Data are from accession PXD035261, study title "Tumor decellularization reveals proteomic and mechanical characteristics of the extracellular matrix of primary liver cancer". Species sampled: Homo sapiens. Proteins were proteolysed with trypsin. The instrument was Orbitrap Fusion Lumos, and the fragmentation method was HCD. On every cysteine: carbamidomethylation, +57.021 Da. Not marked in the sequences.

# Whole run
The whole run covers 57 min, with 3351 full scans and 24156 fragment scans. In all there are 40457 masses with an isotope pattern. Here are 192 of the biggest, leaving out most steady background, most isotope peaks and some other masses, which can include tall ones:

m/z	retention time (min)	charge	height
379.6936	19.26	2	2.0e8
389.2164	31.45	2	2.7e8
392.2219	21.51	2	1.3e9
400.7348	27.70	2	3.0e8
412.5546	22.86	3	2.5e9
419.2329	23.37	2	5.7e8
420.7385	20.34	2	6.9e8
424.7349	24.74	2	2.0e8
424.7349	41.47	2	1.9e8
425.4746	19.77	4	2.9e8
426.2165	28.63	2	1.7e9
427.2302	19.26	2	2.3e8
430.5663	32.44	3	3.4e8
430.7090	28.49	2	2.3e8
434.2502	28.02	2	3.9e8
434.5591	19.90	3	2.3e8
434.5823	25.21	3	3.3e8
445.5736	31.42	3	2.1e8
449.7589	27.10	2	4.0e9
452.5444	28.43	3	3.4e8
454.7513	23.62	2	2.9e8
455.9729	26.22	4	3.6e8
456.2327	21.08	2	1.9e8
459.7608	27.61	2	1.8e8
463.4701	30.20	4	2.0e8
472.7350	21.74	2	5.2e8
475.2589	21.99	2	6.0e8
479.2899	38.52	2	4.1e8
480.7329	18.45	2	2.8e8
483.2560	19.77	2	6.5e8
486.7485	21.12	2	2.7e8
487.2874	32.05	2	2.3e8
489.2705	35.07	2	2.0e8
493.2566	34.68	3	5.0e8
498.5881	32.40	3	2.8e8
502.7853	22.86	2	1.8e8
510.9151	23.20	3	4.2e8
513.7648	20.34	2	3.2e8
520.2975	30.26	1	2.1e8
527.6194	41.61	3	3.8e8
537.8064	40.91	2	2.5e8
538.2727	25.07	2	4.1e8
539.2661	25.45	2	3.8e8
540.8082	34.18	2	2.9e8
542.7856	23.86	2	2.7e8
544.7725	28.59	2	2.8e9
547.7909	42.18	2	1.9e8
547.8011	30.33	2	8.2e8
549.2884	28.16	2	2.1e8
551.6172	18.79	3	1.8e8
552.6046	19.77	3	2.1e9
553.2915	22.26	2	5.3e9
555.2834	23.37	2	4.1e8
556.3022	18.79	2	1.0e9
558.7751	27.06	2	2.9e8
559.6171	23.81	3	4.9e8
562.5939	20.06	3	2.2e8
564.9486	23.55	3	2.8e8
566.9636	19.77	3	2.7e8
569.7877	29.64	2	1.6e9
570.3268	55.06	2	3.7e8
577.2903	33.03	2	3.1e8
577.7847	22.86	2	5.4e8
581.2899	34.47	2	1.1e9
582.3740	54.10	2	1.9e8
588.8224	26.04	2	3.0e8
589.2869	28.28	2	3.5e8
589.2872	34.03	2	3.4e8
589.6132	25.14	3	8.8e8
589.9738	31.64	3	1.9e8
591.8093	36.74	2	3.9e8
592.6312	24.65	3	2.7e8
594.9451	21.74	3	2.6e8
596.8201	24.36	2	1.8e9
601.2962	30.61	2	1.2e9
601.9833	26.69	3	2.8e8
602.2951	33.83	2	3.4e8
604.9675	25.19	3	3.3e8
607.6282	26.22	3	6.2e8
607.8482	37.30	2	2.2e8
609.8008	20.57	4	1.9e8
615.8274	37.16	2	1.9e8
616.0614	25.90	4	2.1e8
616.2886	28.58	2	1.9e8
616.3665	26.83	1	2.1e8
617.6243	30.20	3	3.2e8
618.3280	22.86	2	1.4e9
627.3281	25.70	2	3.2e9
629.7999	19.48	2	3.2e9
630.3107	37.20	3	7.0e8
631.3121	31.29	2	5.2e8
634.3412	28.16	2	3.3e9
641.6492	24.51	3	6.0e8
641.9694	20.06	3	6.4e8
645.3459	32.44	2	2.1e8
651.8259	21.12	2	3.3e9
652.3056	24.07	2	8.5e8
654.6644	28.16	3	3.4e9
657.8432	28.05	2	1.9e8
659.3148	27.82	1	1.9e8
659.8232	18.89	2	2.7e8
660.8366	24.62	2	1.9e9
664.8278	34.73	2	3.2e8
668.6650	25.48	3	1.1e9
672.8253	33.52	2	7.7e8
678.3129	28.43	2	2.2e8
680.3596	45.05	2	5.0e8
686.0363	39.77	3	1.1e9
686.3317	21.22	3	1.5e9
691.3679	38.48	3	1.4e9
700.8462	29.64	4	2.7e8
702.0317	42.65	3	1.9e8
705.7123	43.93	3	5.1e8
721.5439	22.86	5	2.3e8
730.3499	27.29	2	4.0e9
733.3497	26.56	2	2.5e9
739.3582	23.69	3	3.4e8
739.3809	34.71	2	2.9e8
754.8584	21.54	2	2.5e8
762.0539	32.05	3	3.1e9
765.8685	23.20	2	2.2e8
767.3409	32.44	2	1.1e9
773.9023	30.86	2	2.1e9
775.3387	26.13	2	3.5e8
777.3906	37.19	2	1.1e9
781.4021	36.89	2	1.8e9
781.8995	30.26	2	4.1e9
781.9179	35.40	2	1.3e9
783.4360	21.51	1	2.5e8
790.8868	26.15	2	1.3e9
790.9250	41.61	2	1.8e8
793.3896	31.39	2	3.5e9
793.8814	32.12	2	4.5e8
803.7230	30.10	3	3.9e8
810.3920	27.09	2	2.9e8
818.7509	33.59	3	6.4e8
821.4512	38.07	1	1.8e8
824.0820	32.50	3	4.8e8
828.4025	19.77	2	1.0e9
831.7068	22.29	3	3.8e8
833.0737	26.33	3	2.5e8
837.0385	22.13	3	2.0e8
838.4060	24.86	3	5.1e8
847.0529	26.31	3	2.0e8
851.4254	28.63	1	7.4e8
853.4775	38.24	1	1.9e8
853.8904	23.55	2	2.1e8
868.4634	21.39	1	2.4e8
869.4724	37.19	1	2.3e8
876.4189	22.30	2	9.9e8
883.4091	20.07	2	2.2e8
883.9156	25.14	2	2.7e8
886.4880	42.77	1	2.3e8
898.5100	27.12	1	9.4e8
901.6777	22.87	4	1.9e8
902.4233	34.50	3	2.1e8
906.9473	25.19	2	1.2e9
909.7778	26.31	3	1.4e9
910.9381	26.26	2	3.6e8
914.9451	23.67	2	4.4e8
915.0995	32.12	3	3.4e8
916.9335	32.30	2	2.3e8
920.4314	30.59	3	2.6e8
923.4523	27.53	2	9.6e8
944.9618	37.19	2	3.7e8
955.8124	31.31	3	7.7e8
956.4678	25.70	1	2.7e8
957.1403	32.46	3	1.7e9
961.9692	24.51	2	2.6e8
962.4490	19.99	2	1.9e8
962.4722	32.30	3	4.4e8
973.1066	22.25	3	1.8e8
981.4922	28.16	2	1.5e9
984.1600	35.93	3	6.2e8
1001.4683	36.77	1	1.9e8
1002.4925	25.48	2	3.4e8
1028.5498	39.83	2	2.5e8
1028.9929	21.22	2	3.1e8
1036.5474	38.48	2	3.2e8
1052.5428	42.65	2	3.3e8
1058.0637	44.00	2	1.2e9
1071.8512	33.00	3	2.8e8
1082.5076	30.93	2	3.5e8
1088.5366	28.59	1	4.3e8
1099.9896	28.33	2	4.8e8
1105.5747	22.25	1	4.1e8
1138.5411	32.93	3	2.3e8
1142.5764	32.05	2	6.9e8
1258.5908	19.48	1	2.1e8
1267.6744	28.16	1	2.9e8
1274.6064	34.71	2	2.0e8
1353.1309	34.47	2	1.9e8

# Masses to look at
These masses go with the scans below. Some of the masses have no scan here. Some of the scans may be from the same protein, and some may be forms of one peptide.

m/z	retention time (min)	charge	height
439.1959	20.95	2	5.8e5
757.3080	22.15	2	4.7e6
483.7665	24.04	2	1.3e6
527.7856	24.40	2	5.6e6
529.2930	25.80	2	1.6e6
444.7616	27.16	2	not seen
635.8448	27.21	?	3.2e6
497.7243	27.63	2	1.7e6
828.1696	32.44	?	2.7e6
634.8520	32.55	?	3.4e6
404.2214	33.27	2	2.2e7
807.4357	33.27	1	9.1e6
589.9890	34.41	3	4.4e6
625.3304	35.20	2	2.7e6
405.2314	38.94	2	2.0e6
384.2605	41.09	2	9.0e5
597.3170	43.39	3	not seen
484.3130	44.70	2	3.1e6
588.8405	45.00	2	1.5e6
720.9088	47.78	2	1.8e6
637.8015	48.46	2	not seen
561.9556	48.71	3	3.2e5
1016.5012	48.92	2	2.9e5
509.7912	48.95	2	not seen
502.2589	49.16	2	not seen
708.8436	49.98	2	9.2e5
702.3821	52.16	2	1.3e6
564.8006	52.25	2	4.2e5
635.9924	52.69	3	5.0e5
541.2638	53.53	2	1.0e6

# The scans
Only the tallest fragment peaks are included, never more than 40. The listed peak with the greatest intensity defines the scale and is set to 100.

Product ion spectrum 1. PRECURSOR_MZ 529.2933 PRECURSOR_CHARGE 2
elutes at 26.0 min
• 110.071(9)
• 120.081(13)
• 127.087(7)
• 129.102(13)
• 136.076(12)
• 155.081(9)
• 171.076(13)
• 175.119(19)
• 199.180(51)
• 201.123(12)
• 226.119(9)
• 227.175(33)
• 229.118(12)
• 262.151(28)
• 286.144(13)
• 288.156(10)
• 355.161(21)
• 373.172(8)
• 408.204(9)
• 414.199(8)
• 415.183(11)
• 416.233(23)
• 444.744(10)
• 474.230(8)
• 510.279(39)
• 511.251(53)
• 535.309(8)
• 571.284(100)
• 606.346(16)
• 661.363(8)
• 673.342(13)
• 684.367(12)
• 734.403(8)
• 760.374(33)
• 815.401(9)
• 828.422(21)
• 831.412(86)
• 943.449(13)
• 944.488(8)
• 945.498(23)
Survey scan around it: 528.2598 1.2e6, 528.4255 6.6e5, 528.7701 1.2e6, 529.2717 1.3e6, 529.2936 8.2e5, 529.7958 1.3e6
Leading candidate: LLASYPHTR
How sure: 0.99
Could also be: none
Protein: Beta-1,3-N-acetylglucosaminyltransferase lunatic fringe (LFNG, Q8NES3)
Ion assignments:
110.07: H immonium
136.08: Y immonium
175.12: y1
199.18: a2
227.18: b2
510.28: y4
673.34: y5
760.37: y6
831.41: y7
944.49: y8

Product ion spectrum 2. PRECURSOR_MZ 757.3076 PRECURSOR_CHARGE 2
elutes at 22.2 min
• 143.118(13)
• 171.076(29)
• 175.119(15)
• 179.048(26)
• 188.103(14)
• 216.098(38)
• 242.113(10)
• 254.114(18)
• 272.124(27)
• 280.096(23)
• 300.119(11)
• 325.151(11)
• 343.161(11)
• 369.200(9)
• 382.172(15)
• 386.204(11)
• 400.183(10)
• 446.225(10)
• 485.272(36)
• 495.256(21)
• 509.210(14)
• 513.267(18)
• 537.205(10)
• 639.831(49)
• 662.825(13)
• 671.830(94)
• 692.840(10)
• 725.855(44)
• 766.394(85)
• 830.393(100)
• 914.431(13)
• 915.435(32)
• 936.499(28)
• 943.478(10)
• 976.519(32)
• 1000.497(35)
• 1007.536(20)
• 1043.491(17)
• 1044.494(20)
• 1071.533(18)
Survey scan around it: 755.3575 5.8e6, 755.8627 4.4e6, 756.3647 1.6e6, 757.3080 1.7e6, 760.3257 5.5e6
Leading candidate: SQLCECDKAAATC
How sure: 0.35
Could also be: none
Protein: Phospholipase A2, membrane associated (PLA2G2A, P14555), if the peptide is right
Ion assignments:
179.05: y1
188.10: a2
216.10: b2
280.10: y2

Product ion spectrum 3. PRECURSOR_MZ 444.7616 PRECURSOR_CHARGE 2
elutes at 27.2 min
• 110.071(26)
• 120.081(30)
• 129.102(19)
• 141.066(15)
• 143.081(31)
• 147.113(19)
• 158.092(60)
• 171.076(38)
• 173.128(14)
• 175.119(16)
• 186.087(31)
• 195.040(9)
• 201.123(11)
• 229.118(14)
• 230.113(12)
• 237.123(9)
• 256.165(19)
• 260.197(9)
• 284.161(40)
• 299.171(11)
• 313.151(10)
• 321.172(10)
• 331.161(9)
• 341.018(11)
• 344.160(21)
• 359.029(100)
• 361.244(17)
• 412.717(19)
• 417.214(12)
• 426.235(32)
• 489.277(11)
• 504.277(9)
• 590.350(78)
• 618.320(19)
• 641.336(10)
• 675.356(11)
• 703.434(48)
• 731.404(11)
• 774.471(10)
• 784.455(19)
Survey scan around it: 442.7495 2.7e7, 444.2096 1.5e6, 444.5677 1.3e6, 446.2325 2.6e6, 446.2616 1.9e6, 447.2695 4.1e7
Leading candidate: NAITQTIK
How sure: 0.99
Could also be: none
Protein: Hepatic triacylglycerol lipase (LIPC, P11150)
Ion assignments:
129.10: y1-H2O
147.11: y1
158.09: a2
186.09: b2
260.20: y2
299.17: b3
313.15: TQT-H2O internal
331.16: TQT internal
361.24: y3
590.35: y5
703.43: y6
774.47: y7

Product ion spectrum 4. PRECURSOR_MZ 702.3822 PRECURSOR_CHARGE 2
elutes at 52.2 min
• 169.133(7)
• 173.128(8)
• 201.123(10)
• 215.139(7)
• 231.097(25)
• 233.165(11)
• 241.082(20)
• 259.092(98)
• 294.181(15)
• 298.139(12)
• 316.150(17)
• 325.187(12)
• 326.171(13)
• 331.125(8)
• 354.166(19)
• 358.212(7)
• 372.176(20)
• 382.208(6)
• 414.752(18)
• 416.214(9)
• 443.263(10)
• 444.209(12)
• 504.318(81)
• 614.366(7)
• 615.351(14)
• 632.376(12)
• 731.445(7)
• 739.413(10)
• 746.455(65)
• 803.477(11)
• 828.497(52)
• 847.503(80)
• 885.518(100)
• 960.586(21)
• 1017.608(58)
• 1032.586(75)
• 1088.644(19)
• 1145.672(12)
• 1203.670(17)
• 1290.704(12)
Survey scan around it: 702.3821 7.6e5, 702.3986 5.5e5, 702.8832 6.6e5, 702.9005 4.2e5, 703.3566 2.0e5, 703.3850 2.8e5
Leading candidate: EEIFGPVQPLFK
How sure: 0.99
Could also be: none
Protein: Aldehyde dehydrogenase X, mitochondrial (ALDH1B1, P30837)
Ion assignments:
231.10: a2
241.08: b2-H2O
259.09: b2
294.18: y2
325.19: PVQ internal
354.17: b3-H2O
358.21: PLF internal
372.18: b3
382.21: GPVQ internal
414.75: y7 2+
443.26: y8 2+
504.32: y4
615.35: y5-NH3
632.38: y5
731.45: y6
828.50: y7
885.52: y8
1032.59: y9
1145.67: y10

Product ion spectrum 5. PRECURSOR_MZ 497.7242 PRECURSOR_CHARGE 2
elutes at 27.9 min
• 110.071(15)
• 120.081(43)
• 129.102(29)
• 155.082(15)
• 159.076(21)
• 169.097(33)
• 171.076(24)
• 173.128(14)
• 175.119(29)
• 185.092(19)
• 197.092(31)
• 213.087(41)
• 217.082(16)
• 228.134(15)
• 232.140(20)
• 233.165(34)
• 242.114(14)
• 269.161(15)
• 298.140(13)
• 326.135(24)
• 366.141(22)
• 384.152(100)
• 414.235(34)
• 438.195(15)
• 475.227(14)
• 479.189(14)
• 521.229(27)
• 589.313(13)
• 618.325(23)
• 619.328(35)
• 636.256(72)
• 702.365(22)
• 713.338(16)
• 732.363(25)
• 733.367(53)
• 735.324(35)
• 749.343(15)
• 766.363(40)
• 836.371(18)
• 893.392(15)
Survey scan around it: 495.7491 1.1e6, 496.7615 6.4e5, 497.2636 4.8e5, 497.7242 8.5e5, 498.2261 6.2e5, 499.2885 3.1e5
Leading candidate: TGTVDCWR
How sure: 0.99
Could also be: none
Protein: ADP/ATP translocase 3 (SLC25A6, P12236) (or a close relative)
Ion assignments:
159.08: b2
175.12: y1
242.11: b3-H2O
438.20: y7-H2O 2+
521.23: y3
636.26: y4
735.32: y5
836.37: y6
893.39: y7

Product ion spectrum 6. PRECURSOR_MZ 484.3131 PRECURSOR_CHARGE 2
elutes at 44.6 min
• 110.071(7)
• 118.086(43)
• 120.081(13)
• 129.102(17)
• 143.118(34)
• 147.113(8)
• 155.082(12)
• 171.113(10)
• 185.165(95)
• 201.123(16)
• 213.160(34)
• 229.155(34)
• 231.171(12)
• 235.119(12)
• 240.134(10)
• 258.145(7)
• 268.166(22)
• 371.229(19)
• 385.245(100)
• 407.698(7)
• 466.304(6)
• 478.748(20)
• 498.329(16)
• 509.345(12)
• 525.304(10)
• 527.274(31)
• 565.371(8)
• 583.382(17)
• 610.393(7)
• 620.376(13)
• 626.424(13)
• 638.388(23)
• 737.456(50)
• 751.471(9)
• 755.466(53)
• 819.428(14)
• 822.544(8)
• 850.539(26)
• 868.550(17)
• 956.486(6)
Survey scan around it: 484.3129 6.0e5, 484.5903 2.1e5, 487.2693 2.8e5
Leading candidate: VLEKLPGLV
How sure: 0.99
Could also be: none
Protein: Prolargin (PRELP, P51888)
Ion assignments:
118.09: y1
143.12: GL-CO internal
155.08: PG internal
171.11: GL internal
185.17: a2
213.16: b2
231.17: y2
240.13: EK-H2O internal
258.15: EK internal
268.17: LPG internal
371.23: LEK internal
385.25: y4
498.33: y5
565.37: b5-H2O
583.38: b5
626.42: y6
737.46: b7
755.47: y7
822.54: a8
850.54: b8
868.55: y8

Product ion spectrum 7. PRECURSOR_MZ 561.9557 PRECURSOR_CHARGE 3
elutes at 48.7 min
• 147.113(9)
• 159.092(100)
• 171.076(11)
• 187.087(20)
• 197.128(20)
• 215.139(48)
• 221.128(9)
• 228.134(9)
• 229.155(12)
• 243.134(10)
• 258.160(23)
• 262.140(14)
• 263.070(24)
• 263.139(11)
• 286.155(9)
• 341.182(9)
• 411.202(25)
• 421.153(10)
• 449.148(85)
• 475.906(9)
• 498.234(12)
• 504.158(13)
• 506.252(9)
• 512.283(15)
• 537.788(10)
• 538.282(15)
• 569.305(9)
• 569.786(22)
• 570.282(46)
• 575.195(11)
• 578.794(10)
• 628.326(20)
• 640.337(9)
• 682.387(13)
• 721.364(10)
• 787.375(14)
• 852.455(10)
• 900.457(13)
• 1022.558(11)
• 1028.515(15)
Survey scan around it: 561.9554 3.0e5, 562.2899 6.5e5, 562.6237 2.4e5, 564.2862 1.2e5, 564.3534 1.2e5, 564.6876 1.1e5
Leading candidate: ELWVQQLM[+15.9949]QHLDK
How sure: 0.99
Could also be: none
Protein: C-C motif chemokine 21 (CCL21, O00585)
Ion assignments:
147.11: y1
159.09: W immonium
215.14: a2
228.13: VQ internal
243.13: b2
258.16: WV-CO internal
262.14: y2
286.16: WV internal
411.20: b3-H2O
506.25: y8-NH3 2+
512.28: y4
569.79: y9-H2O 2+
570.28: y9-NH3 2+
578.79: y9 2+
628.33: y10 2+
640.34: y5
721.36: y11 2+
787.38: y6
900.46: y7
1028.52: y8

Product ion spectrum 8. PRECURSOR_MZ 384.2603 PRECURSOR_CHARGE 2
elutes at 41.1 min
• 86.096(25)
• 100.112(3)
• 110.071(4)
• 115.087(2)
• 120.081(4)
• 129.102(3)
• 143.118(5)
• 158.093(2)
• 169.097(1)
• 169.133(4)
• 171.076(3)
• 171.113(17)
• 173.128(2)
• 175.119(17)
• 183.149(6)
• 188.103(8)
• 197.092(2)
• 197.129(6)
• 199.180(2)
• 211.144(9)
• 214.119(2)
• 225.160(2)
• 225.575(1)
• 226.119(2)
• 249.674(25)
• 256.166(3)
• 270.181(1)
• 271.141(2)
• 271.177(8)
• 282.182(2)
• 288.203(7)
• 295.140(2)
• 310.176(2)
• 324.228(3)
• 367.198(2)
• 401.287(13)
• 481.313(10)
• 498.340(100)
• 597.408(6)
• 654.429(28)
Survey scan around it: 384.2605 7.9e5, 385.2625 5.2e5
Leading candidate: LGVPLIR
How sure: 0.99
Could also be: none
Protein: Beta-1,3-N-acetylglucosaminyltransferase lunatic fringe (LFNG, Q8NES3)
Ion assignments:
86.10: L/I immonium
143.12: a2
158.09: y1-NH3
169.13: VP-CO internal
171.11: b2
175.12: y1
183.15: PL-CO internal
197.13: VP internal
211.14: PL internal
249.67: y4 2+
270.18: b3
271.18: y2-NH3
288.20: y2
324.23: PLI internal
401.29: y3
481.31: y4-NH3
498.34: y4
597.41: y5
654.43: y6

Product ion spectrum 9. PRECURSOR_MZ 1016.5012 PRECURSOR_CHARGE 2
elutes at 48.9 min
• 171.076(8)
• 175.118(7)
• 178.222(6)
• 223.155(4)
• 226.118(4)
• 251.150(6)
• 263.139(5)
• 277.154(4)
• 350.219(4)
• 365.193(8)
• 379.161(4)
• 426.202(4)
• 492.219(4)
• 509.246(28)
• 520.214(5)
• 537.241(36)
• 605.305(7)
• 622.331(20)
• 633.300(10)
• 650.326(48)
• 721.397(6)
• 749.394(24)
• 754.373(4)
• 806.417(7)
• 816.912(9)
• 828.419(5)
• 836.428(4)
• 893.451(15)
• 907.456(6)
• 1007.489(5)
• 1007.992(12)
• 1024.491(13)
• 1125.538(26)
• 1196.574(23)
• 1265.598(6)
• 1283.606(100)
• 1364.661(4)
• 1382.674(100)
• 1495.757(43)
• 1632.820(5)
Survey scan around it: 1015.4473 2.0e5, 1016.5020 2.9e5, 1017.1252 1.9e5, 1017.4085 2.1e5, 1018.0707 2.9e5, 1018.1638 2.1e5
Leading candidate: GDLNHLVSATMSGVTTCLR
How sure: 0.99
Could also be: none
Protein: Tubulin beta-4B chain (TUBB4B, P68371) (or a close relative)
Ion assignments:
175.12: y1
223.16: HL-CO internal
251.15: HL internal
350.22: HLV internal
365.19: LNH internal
509.25: a5
520.21: b5-NH3
537.24: b5
622.33: a6
633.30: b6-NH3
650.33: b6
721.40: a7
749.39: b7
806.42: y7
816.91: y15 2+
836.43: b8
893.45: y8
907.46: b9
1007.49: precursor-H2O 2+
1007.99: precursor-NH3 2+
1024.49: y9
1125.54: y10
1196.57: y11
1265.60: b13-H2O
1283.61: b13
1364.66: b14-H2O
1382.67: b14
1495.76: y14
1632.82: y15

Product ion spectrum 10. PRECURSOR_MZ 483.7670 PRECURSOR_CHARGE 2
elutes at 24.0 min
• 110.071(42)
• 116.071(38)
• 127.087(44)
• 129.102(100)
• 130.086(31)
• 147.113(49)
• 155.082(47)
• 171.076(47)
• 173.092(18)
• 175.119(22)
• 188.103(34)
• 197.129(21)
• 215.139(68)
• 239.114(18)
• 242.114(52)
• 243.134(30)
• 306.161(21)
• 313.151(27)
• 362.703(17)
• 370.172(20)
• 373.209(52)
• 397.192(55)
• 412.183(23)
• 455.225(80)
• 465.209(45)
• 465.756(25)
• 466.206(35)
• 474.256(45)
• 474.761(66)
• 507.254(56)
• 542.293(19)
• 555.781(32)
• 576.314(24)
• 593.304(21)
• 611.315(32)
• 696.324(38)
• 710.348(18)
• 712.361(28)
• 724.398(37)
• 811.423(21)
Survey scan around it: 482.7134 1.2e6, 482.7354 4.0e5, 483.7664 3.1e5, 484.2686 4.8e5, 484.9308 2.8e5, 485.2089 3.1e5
Leading candidate: ELLHTPEK
How sure: 0.99
Could also be: none
Protein: Epoxide hydrolase 1 (EPHX1, P07099)
Ion assignments:
110.07: H immonium
129.10: y1-H2O
130.09: y1-NH3
147.11: y1
215.14: a2
243.13: b2
306.16: y5 2+
362.70: y6 2+
373.21: y3
465.21: HTPE internal
474.26: y4
474.76: precursor-H2O 2+
576.31: b5-H2O
593.30: y5-H2O
611.32: y5
724.40: y6

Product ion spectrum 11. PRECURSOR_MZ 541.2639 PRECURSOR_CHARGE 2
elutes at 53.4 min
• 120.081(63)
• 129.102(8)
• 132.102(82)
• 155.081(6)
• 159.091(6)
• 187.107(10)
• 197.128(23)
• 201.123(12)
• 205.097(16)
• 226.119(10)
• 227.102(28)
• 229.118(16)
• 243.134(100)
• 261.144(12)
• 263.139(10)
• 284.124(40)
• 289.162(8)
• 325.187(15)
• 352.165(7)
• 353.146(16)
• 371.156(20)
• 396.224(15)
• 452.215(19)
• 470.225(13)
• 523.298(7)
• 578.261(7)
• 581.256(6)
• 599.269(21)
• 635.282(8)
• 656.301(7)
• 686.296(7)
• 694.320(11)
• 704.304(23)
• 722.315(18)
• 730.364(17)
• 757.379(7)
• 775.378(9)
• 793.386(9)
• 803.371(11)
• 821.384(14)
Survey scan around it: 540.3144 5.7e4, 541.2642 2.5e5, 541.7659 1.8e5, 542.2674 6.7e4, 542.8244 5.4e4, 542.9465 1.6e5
Leading candidate: FGFPEGSVEL
How sure: 0.99
Could also be: none
Protein: Small ribosomal subunit protein uS3 (RPS3, P23396)
Ion assignments:
120.08: F immonium
132.10: y1
187.11: SV internal
201.12: VE-CO internal
205.10: b2
227.10: PE internal
229.12: VE internal
243.13: y2-H2O
261.14: y2
284.12: PEG internal
352.17: b3
371.16: PEGS internal
470.23: PEGSV internal
578.26: b5
599.27: PEGSVE internal
635.28: b6
694.32: a7
704.30: b7-H2O
722.32: b7
730.36: y7
793.39: a8
803.37: b8-H2O
821.38: b8

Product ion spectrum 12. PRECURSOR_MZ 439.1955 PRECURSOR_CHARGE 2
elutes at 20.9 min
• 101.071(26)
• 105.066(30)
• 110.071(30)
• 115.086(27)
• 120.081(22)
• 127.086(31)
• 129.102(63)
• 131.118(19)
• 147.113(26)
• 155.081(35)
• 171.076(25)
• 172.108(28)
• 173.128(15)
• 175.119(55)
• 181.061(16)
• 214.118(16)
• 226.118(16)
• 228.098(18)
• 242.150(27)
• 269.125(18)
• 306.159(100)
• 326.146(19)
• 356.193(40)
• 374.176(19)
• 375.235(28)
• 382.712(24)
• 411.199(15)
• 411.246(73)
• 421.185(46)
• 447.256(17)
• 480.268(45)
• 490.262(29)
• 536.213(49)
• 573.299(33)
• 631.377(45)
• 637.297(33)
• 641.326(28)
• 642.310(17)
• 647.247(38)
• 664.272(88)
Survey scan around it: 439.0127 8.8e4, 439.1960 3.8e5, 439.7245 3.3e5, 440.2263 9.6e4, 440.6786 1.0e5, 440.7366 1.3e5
Leading candidate: GGVQDDMR
How sure: 0.99
Could also be: none
Protein: Aldehyde dehydrogenase X, mitochondrial (ALDH1B1, P30837)
Ion assignments:
101.07: Q immonium
175.12: y1
214.12: b3
306.16: y2
421.19: y3
536.21: y4
647.25: y5-NH3
664.27: y5

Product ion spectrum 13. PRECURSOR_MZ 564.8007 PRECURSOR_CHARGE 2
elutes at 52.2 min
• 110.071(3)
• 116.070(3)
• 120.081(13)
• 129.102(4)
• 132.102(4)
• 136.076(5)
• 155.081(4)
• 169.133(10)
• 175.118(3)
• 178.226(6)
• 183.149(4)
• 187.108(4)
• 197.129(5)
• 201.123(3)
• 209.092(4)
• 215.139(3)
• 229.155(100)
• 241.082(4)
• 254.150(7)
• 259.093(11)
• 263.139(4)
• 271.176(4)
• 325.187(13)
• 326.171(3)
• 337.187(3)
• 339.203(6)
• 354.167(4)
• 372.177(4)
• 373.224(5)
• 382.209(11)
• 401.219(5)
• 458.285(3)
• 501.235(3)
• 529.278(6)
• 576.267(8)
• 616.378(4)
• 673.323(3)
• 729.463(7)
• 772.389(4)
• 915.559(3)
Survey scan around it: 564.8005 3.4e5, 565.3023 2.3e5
Relative to scan 4, this peptide measures about 275.16 Da lighter. The peaks in common include that scan's b2 and b3. Shifted by that mass: scan 4's y4 to 229.16 (y2 here).
Leading candidate: EEIFGPVQPL
How sure: 0.95
Could also be: EEIFGPVQPI (0.05)
Protein: Aldehyde dehydrogenase X, mitochondrial (ALDH1B1, P30837) (or a close relative)
Ion assignments (top candidate):
120.08: F immonium
132.10: y1
155.08: GP internal
169.13: PV-CO internal
197.13: PV internal
229.16: y2
241.08: b2-H2O
254.15: GPV internal
259.09: b2
325.19: PVQ internal
339.20: y3-H2O
354.17: b3-H2O
372.18: b3
382.21: GPVQ internal
401.22: FGPV internal
501.24: b4-H2O
576.27: b5
673.32: b6
772.39: b7

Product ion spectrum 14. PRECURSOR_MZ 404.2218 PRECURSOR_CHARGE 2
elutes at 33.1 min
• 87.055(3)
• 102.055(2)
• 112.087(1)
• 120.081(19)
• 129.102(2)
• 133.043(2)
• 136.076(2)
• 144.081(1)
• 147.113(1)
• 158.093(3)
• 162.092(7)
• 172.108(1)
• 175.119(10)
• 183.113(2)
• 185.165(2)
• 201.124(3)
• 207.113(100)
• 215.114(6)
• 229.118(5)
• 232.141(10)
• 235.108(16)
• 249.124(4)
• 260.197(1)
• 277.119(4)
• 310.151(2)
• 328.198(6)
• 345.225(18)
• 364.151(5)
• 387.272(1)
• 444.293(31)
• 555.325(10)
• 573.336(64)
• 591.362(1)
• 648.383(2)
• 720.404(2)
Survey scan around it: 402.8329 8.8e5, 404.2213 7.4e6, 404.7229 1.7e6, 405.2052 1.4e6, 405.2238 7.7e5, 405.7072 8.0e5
Leading candidate: SFEVIGR
How sure: 0.99
Could also be: none
Protein: All-trans-retinol dehydrogenase [NAD(+)] ADH1B (ADH1B, P00325) (or a close relative)
Ion assignments:
102.06: E immonium
112.09: R-NH3 immonium
120.08: F immonium
158.09: y1-NH3
175.12: y1
201.12: EV-CO internal
207.11: a2
215.11: y2-NH3
229.12: EV internal
232.14: y2
235.11: b2
249.12: FE-CO internal
277.12: FE internal
328.20: y3-NH3
345.23: y3
364.15: b3
444.29: y4
555.33: y5-H2O
573.34: y5
720.40: y6

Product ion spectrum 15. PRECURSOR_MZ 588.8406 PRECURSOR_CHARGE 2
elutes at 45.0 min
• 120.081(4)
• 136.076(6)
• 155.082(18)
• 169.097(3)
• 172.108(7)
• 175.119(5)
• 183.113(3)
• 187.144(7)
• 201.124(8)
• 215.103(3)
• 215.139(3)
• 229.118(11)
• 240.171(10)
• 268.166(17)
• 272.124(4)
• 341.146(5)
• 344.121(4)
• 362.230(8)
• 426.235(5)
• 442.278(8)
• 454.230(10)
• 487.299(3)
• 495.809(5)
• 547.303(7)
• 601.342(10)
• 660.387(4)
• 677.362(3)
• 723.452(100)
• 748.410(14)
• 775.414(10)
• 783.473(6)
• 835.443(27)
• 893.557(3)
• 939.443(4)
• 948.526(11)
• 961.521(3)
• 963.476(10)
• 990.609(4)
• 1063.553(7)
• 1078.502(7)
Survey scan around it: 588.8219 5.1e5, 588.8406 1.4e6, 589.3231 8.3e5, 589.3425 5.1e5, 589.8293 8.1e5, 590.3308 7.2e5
Leading candidate: GEPGIPAIPGIR
How sure: 0.99
Could also be: none
Protein: Complement C1q subcomponent subunit C (C1QC, P02747)
Ion assignments:
175.12: y1
268.17: PGI internal
341.15: b4
362.23: y7 2+
426.24: a5
442.28: y4
454.23: b5
487.30: y10-NH3 2+
495.81: y10 2+
723.45: y7
893.56: y9
990.61: y10

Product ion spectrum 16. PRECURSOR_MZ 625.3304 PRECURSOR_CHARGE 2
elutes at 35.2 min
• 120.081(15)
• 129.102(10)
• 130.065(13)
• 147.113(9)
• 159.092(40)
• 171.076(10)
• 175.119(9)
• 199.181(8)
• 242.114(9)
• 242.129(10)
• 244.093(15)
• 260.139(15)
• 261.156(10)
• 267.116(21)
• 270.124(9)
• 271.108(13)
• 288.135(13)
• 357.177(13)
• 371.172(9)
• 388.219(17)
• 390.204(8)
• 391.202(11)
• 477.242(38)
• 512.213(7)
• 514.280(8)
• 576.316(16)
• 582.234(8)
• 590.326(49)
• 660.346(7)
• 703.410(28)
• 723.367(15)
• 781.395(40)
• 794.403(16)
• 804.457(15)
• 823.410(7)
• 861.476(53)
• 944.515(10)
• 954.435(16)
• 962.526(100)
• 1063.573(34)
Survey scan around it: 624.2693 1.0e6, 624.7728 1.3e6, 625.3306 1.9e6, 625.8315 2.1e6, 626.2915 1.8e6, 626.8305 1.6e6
Leading candidate: WTTGTIISSQR
How sure: 0.99
Could also be: none
Protein: Epoxide hydrolase 1 (EPHX1, P07099)
Ion assignments:
159.09: W immonium
175.12: y1
260.14: a2
270.12: b2-H2O
288.14: b2
371.17: b3-H2O
477.24: y4
590.33: y5
703.41: y6
804.46: y7
861.48: y8
944.52: y9-H2O
962.53: y9
1063.57: y10

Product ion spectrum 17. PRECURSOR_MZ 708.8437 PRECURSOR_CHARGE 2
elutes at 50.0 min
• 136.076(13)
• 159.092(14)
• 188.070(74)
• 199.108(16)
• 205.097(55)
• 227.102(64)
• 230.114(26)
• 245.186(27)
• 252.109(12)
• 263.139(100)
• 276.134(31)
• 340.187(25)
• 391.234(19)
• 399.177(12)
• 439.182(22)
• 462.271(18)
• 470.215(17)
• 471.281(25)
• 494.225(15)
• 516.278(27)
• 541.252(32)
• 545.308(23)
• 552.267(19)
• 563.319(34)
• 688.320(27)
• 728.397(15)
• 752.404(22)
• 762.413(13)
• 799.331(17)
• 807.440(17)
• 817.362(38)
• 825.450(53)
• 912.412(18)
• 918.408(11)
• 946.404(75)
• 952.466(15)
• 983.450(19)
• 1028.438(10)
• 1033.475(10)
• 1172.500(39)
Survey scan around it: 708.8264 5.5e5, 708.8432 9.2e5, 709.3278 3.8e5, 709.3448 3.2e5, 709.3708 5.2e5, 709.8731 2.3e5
Leading candidate: GGHFAAFEEPELL
How sure: 0.99
Could also be: none
Protein: Epoxide hydrolase 1 (EPHX1, P07099)
Ion assignments:
245.19: y2
252.11: b3
340.19: PEL internal
399.18: b4
470.22: b5
471.28: y4
541.25: b6
688.32: b7
817.36: b8
918.41: a9
946.40: b9
1172.50: b11

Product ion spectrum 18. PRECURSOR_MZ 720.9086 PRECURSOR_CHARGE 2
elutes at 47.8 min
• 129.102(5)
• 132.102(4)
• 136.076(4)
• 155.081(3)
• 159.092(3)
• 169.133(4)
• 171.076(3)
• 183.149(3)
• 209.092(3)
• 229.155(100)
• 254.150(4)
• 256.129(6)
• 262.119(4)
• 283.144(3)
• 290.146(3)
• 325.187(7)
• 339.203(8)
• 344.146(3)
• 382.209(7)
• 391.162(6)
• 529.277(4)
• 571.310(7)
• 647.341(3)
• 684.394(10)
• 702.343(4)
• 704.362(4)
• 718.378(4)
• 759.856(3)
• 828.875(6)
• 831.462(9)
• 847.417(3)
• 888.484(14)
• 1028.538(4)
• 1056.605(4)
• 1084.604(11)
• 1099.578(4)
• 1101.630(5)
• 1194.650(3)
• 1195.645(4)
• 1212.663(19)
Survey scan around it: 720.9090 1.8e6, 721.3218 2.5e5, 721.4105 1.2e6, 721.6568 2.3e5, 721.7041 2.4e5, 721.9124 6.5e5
Against scan 13, this peptide measures about 312.22 Da heavier. Shared peaks include scan 13's y1 and y2. Moved by the same mass: scan 13's b2 to 571.31 (b5 here), b3 to 684.39 (b6 here), b5 to 888.48 (b8 here), b7 to 1084.60 (b10 here).
Leading candidate: IAKEEIFGPVQPL
How sure: 0.95
Could also be: IAKEEIFGPVQPI (0.05)
Protein: Aldehyde dehydrogenase X, mitochondrial (ALDH1B1, P30837) (or a close relative)
Ion assignments (top candidate):
132.10: y1
155.08: GP internal
229.16: y2
254.15: GPV internal
325.19: PVQ internal
339.20: y3-H2O
382.21: GPVQ internal
571.31: b5
684.39: b6
831.46: b7
888.48: b8
1056.61: a10
1084.60: b10
1194.65: b11-H2O
1195.65: b11-NH3
1212.66: b11

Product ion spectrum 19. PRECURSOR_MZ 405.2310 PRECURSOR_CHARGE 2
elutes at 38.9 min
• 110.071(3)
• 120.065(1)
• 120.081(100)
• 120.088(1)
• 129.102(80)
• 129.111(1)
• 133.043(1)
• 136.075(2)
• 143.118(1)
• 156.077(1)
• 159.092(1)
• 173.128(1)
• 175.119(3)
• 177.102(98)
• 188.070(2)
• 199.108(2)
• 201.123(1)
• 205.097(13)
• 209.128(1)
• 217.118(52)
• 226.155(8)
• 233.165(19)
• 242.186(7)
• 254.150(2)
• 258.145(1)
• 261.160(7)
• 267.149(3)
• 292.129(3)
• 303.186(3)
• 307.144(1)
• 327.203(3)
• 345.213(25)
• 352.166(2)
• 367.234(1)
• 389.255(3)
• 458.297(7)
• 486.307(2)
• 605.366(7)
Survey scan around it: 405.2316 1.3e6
Leading candidate: GFFIKPT
How sure: 0.98
Could also be: none
Protein: Aldehyde dehydrogenase X, mitochondrial (ALDH1B1, P30837)
Ion assignments:
120.07: y1
120.08: F immonium
177.10: a2
199.11: y2-H2O
205.10: b2
217.12: y2
226.16: KP internal
233.17: FI-CO internal
242.19: IK internal
261.16: FI internal
303.19: y5 2+
327.20: y3-H2O
345.21: y3
352.17: b3
389.26: FIK internal
458.30: y4
486.31: FIKP internal
605.37: y5

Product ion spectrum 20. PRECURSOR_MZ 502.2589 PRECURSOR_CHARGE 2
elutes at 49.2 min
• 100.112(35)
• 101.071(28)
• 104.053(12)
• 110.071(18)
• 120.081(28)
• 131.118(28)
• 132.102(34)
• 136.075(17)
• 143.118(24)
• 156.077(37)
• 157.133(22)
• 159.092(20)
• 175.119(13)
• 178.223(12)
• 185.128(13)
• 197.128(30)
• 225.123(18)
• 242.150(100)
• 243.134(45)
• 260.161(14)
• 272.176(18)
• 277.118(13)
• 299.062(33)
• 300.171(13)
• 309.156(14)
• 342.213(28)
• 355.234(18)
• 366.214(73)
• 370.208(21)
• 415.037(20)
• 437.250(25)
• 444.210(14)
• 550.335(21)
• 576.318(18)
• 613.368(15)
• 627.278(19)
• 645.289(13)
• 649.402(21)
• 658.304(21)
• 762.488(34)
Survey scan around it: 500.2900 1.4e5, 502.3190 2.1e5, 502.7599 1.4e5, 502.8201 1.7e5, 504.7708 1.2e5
Leading candidate: WLEESVQL
How sure: 0.98
Could also be: none
Protein: Hepatic triacylglycerol lipase (LIPC, P11150)
Ion assignments:
101.07: Q immonium
132.10: y1
159.09: W immonium
242.15: y2-H2O
243.13: y2-NH3
260.16: y2
272.18: a2
300.17: b2
627.28: b5-H2O
645.29: b5

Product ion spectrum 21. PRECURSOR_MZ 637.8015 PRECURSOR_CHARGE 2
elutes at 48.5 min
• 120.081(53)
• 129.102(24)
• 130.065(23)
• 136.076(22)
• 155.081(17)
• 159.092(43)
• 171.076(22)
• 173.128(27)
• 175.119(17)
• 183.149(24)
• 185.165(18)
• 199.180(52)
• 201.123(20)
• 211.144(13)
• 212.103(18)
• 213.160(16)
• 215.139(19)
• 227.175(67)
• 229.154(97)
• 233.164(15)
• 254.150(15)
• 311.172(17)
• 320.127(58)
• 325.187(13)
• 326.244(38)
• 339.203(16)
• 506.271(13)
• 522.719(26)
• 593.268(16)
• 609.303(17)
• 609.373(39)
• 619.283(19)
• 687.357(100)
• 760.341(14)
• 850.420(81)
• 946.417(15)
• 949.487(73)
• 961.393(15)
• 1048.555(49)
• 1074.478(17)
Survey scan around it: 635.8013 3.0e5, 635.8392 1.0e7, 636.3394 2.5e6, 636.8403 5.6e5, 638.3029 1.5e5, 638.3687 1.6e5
Leading candidate: unassigned

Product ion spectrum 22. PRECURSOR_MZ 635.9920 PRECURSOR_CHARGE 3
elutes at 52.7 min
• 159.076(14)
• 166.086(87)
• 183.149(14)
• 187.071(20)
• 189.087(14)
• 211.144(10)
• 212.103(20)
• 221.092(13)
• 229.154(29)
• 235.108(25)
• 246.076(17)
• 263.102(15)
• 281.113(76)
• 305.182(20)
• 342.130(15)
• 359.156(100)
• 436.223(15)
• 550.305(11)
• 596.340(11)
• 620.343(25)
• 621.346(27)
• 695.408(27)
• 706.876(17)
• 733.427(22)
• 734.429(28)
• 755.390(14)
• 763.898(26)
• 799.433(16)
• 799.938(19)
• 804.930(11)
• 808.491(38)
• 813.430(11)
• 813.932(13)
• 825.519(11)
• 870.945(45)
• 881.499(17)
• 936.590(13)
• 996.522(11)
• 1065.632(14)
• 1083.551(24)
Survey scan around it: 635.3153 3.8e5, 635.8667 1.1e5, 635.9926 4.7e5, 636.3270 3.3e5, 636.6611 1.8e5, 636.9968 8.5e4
Leading candidate: KPIQEVLKEMTDGGVDF
How sure: 0.99
Could also be: none
Protein: All-trans-retinol dehydrogenase [NAD(+)] ADH1B (ADH1B, P00325) (or a close relative)
Ion assignments:
166.09: y1
183.15: PI-CO internal
211.14: PI internal
263.10: y2-H2O
281.11: y2
596.34: b5
695.41: b6
706.88: b12 2+
755.39: b14-NH3 2+
763.90: b14 2+
808.49: b7
813.43: b15 2+
813.93: b15 2+ 13C
870.95: b16 2+
936.59: b8
1065.63: b9

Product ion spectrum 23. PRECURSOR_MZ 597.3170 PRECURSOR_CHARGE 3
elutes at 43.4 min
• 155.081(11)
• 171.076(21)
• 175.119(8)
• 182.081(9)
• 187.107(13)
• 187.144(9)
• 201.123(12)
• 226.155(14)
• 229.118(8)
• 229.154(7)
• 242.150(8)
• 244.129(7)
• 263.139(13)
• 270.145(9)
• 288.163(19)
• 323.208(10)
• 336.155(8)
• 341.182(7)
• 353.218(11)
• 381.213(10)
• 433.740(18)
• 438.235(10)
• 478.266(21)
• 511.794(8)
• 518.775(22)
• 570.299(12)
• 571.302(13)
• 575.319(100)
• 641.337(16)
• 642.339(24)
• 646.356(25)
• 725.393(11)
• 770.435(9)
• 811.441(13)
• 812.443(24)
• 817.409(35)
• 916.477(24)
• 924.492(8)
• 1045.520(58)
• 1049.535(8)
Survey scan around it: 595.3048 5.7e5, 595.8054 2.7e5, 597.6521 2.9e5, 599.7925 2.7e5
Leading candidate: KPFSIEDVEVAPPKAY
How sure: 0.99
Could also be: none
Protein: All-trans-retinol dehydrogenase [NAD(+)] ADH1B (ADH1B, P00325)
Ion assignments:
182.08: y1
201.12: SI internal
226.16: b2
229.12: VE internal
288.16: y5 2+
323.21: PPK internal
381.21: y3
478.27: y4
575.32: y5
646.36: y6
817.41: b7
916.48: b8
1045.52: b9

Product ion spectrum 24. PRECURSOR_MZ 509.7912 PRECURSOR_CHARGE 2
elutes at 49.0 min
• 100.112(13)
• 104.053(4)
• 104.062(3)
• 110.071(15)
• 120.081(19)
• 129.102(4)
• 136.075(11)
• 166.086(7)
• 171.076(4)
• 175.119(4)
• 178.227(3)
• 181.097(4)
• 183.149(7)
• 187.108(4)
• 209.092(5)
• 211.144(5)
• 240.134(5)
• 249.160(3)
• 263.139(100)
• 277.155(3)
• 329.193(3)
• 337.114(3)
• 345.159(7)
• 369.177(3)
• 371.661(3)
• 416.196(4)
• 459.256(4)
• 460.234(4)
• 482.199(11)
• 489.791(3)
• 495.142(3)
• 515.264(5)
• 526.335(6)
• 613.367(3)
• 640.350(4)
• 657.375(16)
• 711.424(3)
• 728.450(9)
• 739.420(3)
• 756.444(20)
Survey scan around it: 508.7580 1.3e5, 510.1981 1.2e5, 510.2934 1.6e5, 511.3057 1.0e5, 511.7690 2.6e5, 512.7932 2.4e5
Leading candidate: KLAVNMVPF
How sure: 0.98
Could also be: none
Protein: Tubulin beta-4B chain (TUBB4B, P68371) (or a close relative)
Ion assignments:
104.05: M immonium
120.08: F immonium
166.09: y1
263.14: y2
329.19: b6 2+
345.16: VNM internal
416.20: AVNM internal
526.34: b5
640.35: b6-NH3
657.38: b6
728.45: a7
739.42: b7-NH3
756.44: b7

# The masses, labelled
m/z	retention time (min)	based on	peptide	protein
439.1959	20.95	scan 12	GGVQDDMR	ALDH1B1
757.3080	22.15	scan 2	SQLCECDKAAATC (only a guess)	PLA2G2A, if the peptide is right
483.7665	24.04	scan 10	ELLHTPEK	EPHX1
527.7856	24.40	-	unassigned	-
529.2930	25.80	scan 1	LLASYPHTR	LFNG
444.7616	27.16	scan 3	NAITQTIK	LIPC
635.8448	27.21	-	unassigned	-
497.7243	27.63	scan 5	TGTVDCWR	SLC25A6 (or a close relative)
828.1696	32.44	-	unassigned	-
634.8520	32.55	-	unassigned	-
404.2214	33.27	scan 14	SFEVIGR	ADH1B (or a close relative)
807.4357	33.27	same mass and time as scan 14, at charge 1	SFEVIGR	ADH1B (or a close relative)
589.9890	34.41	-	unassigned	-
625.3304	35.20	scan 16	WTTGTIISSQR	EPHX1
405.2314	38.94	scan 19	GFFIKPT	ALDH1B1
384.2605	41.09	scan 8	LGVPLIR	LFNG
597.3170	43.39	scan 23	KPFSIEDVEVAPPKAY	ADH1B
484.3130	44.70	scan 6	VLEKLPGLV	PRELP
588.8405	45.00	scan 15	GEPGIPAIPGIR	C1QC
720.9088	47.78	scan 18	IAKEEIFGPVQPL	ALDH1B1 (or a close relative)
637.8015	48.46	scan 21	unassigned	-
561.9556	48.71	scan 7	ELWVQQLM[+15.9949]QHLDK	CCL21
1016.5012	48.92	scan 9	GDLNHLVSATMSGVTTCLR	TUBB4B (or a close relative)
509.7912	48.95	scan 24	KLAVNMVPF	TUBB4B (or a close relative)
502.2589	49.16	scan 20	WLEESVQL	LIPC
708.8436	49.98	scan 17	GGHFAAFEEPELL	EPHX1
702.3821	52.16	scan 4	EEIFGPVQPLFK	ALDH1B1
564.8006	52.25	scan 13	EEIFGPVQPL	ALDH1B1 (or a close relative)
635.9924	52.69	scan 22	KPIQEVLKEMTDGGVDF	ADH1B (or a close relative)
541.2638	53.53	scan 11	FGFPEGSVEL	RPS3

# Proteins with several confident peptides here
- Scans 1 and 8: 2 peptides of Beta-1,3-N-acetylglucosaminyltransferase lunatic fringe (LFNG, Q8NES3). These scans cover residues 213-221 and 301-307 of its 379 residues.
- Scans 3 and 20: 2 peptides of Hepatic triacylglycerol lipase (LIPC, P11150). These scans cover residues 150-157 and 269-276 of its 499 residues.
- Scans 4, 12, 13, 18 and 19: 5 peptides of Aldehyde dehydrogenase X, mitochondrial (ALDH1B1, P30837). These scans cover residues 395-401 and 404-426 of its 517 residues. 2 of the peptides could also come from a close relative.
- Scans 9 and 24: 2 peptides of Tubulin beta-4B chain (TUBB4B, P68371). These scans cover residues 223-241 and 252-260 of its 445 residues. Each could also come from a close relative.
- Scans 10, 16 and 17: 3 peptides of Epoxide hydrolase 1 (EPHX1, P07099). These scans cover residues 362-372, 404-411 and 429-441 of its 455 residues.
- Scans 14, 22 and 23: 3 peptides of All-trans-retinol dehydrogenase [NAD(+)] ADH1B (ADH1B, P00325). These scans cover residues 20-35 and 249-272 of its 375 residues. 2 of the peptides could also come from a close relative.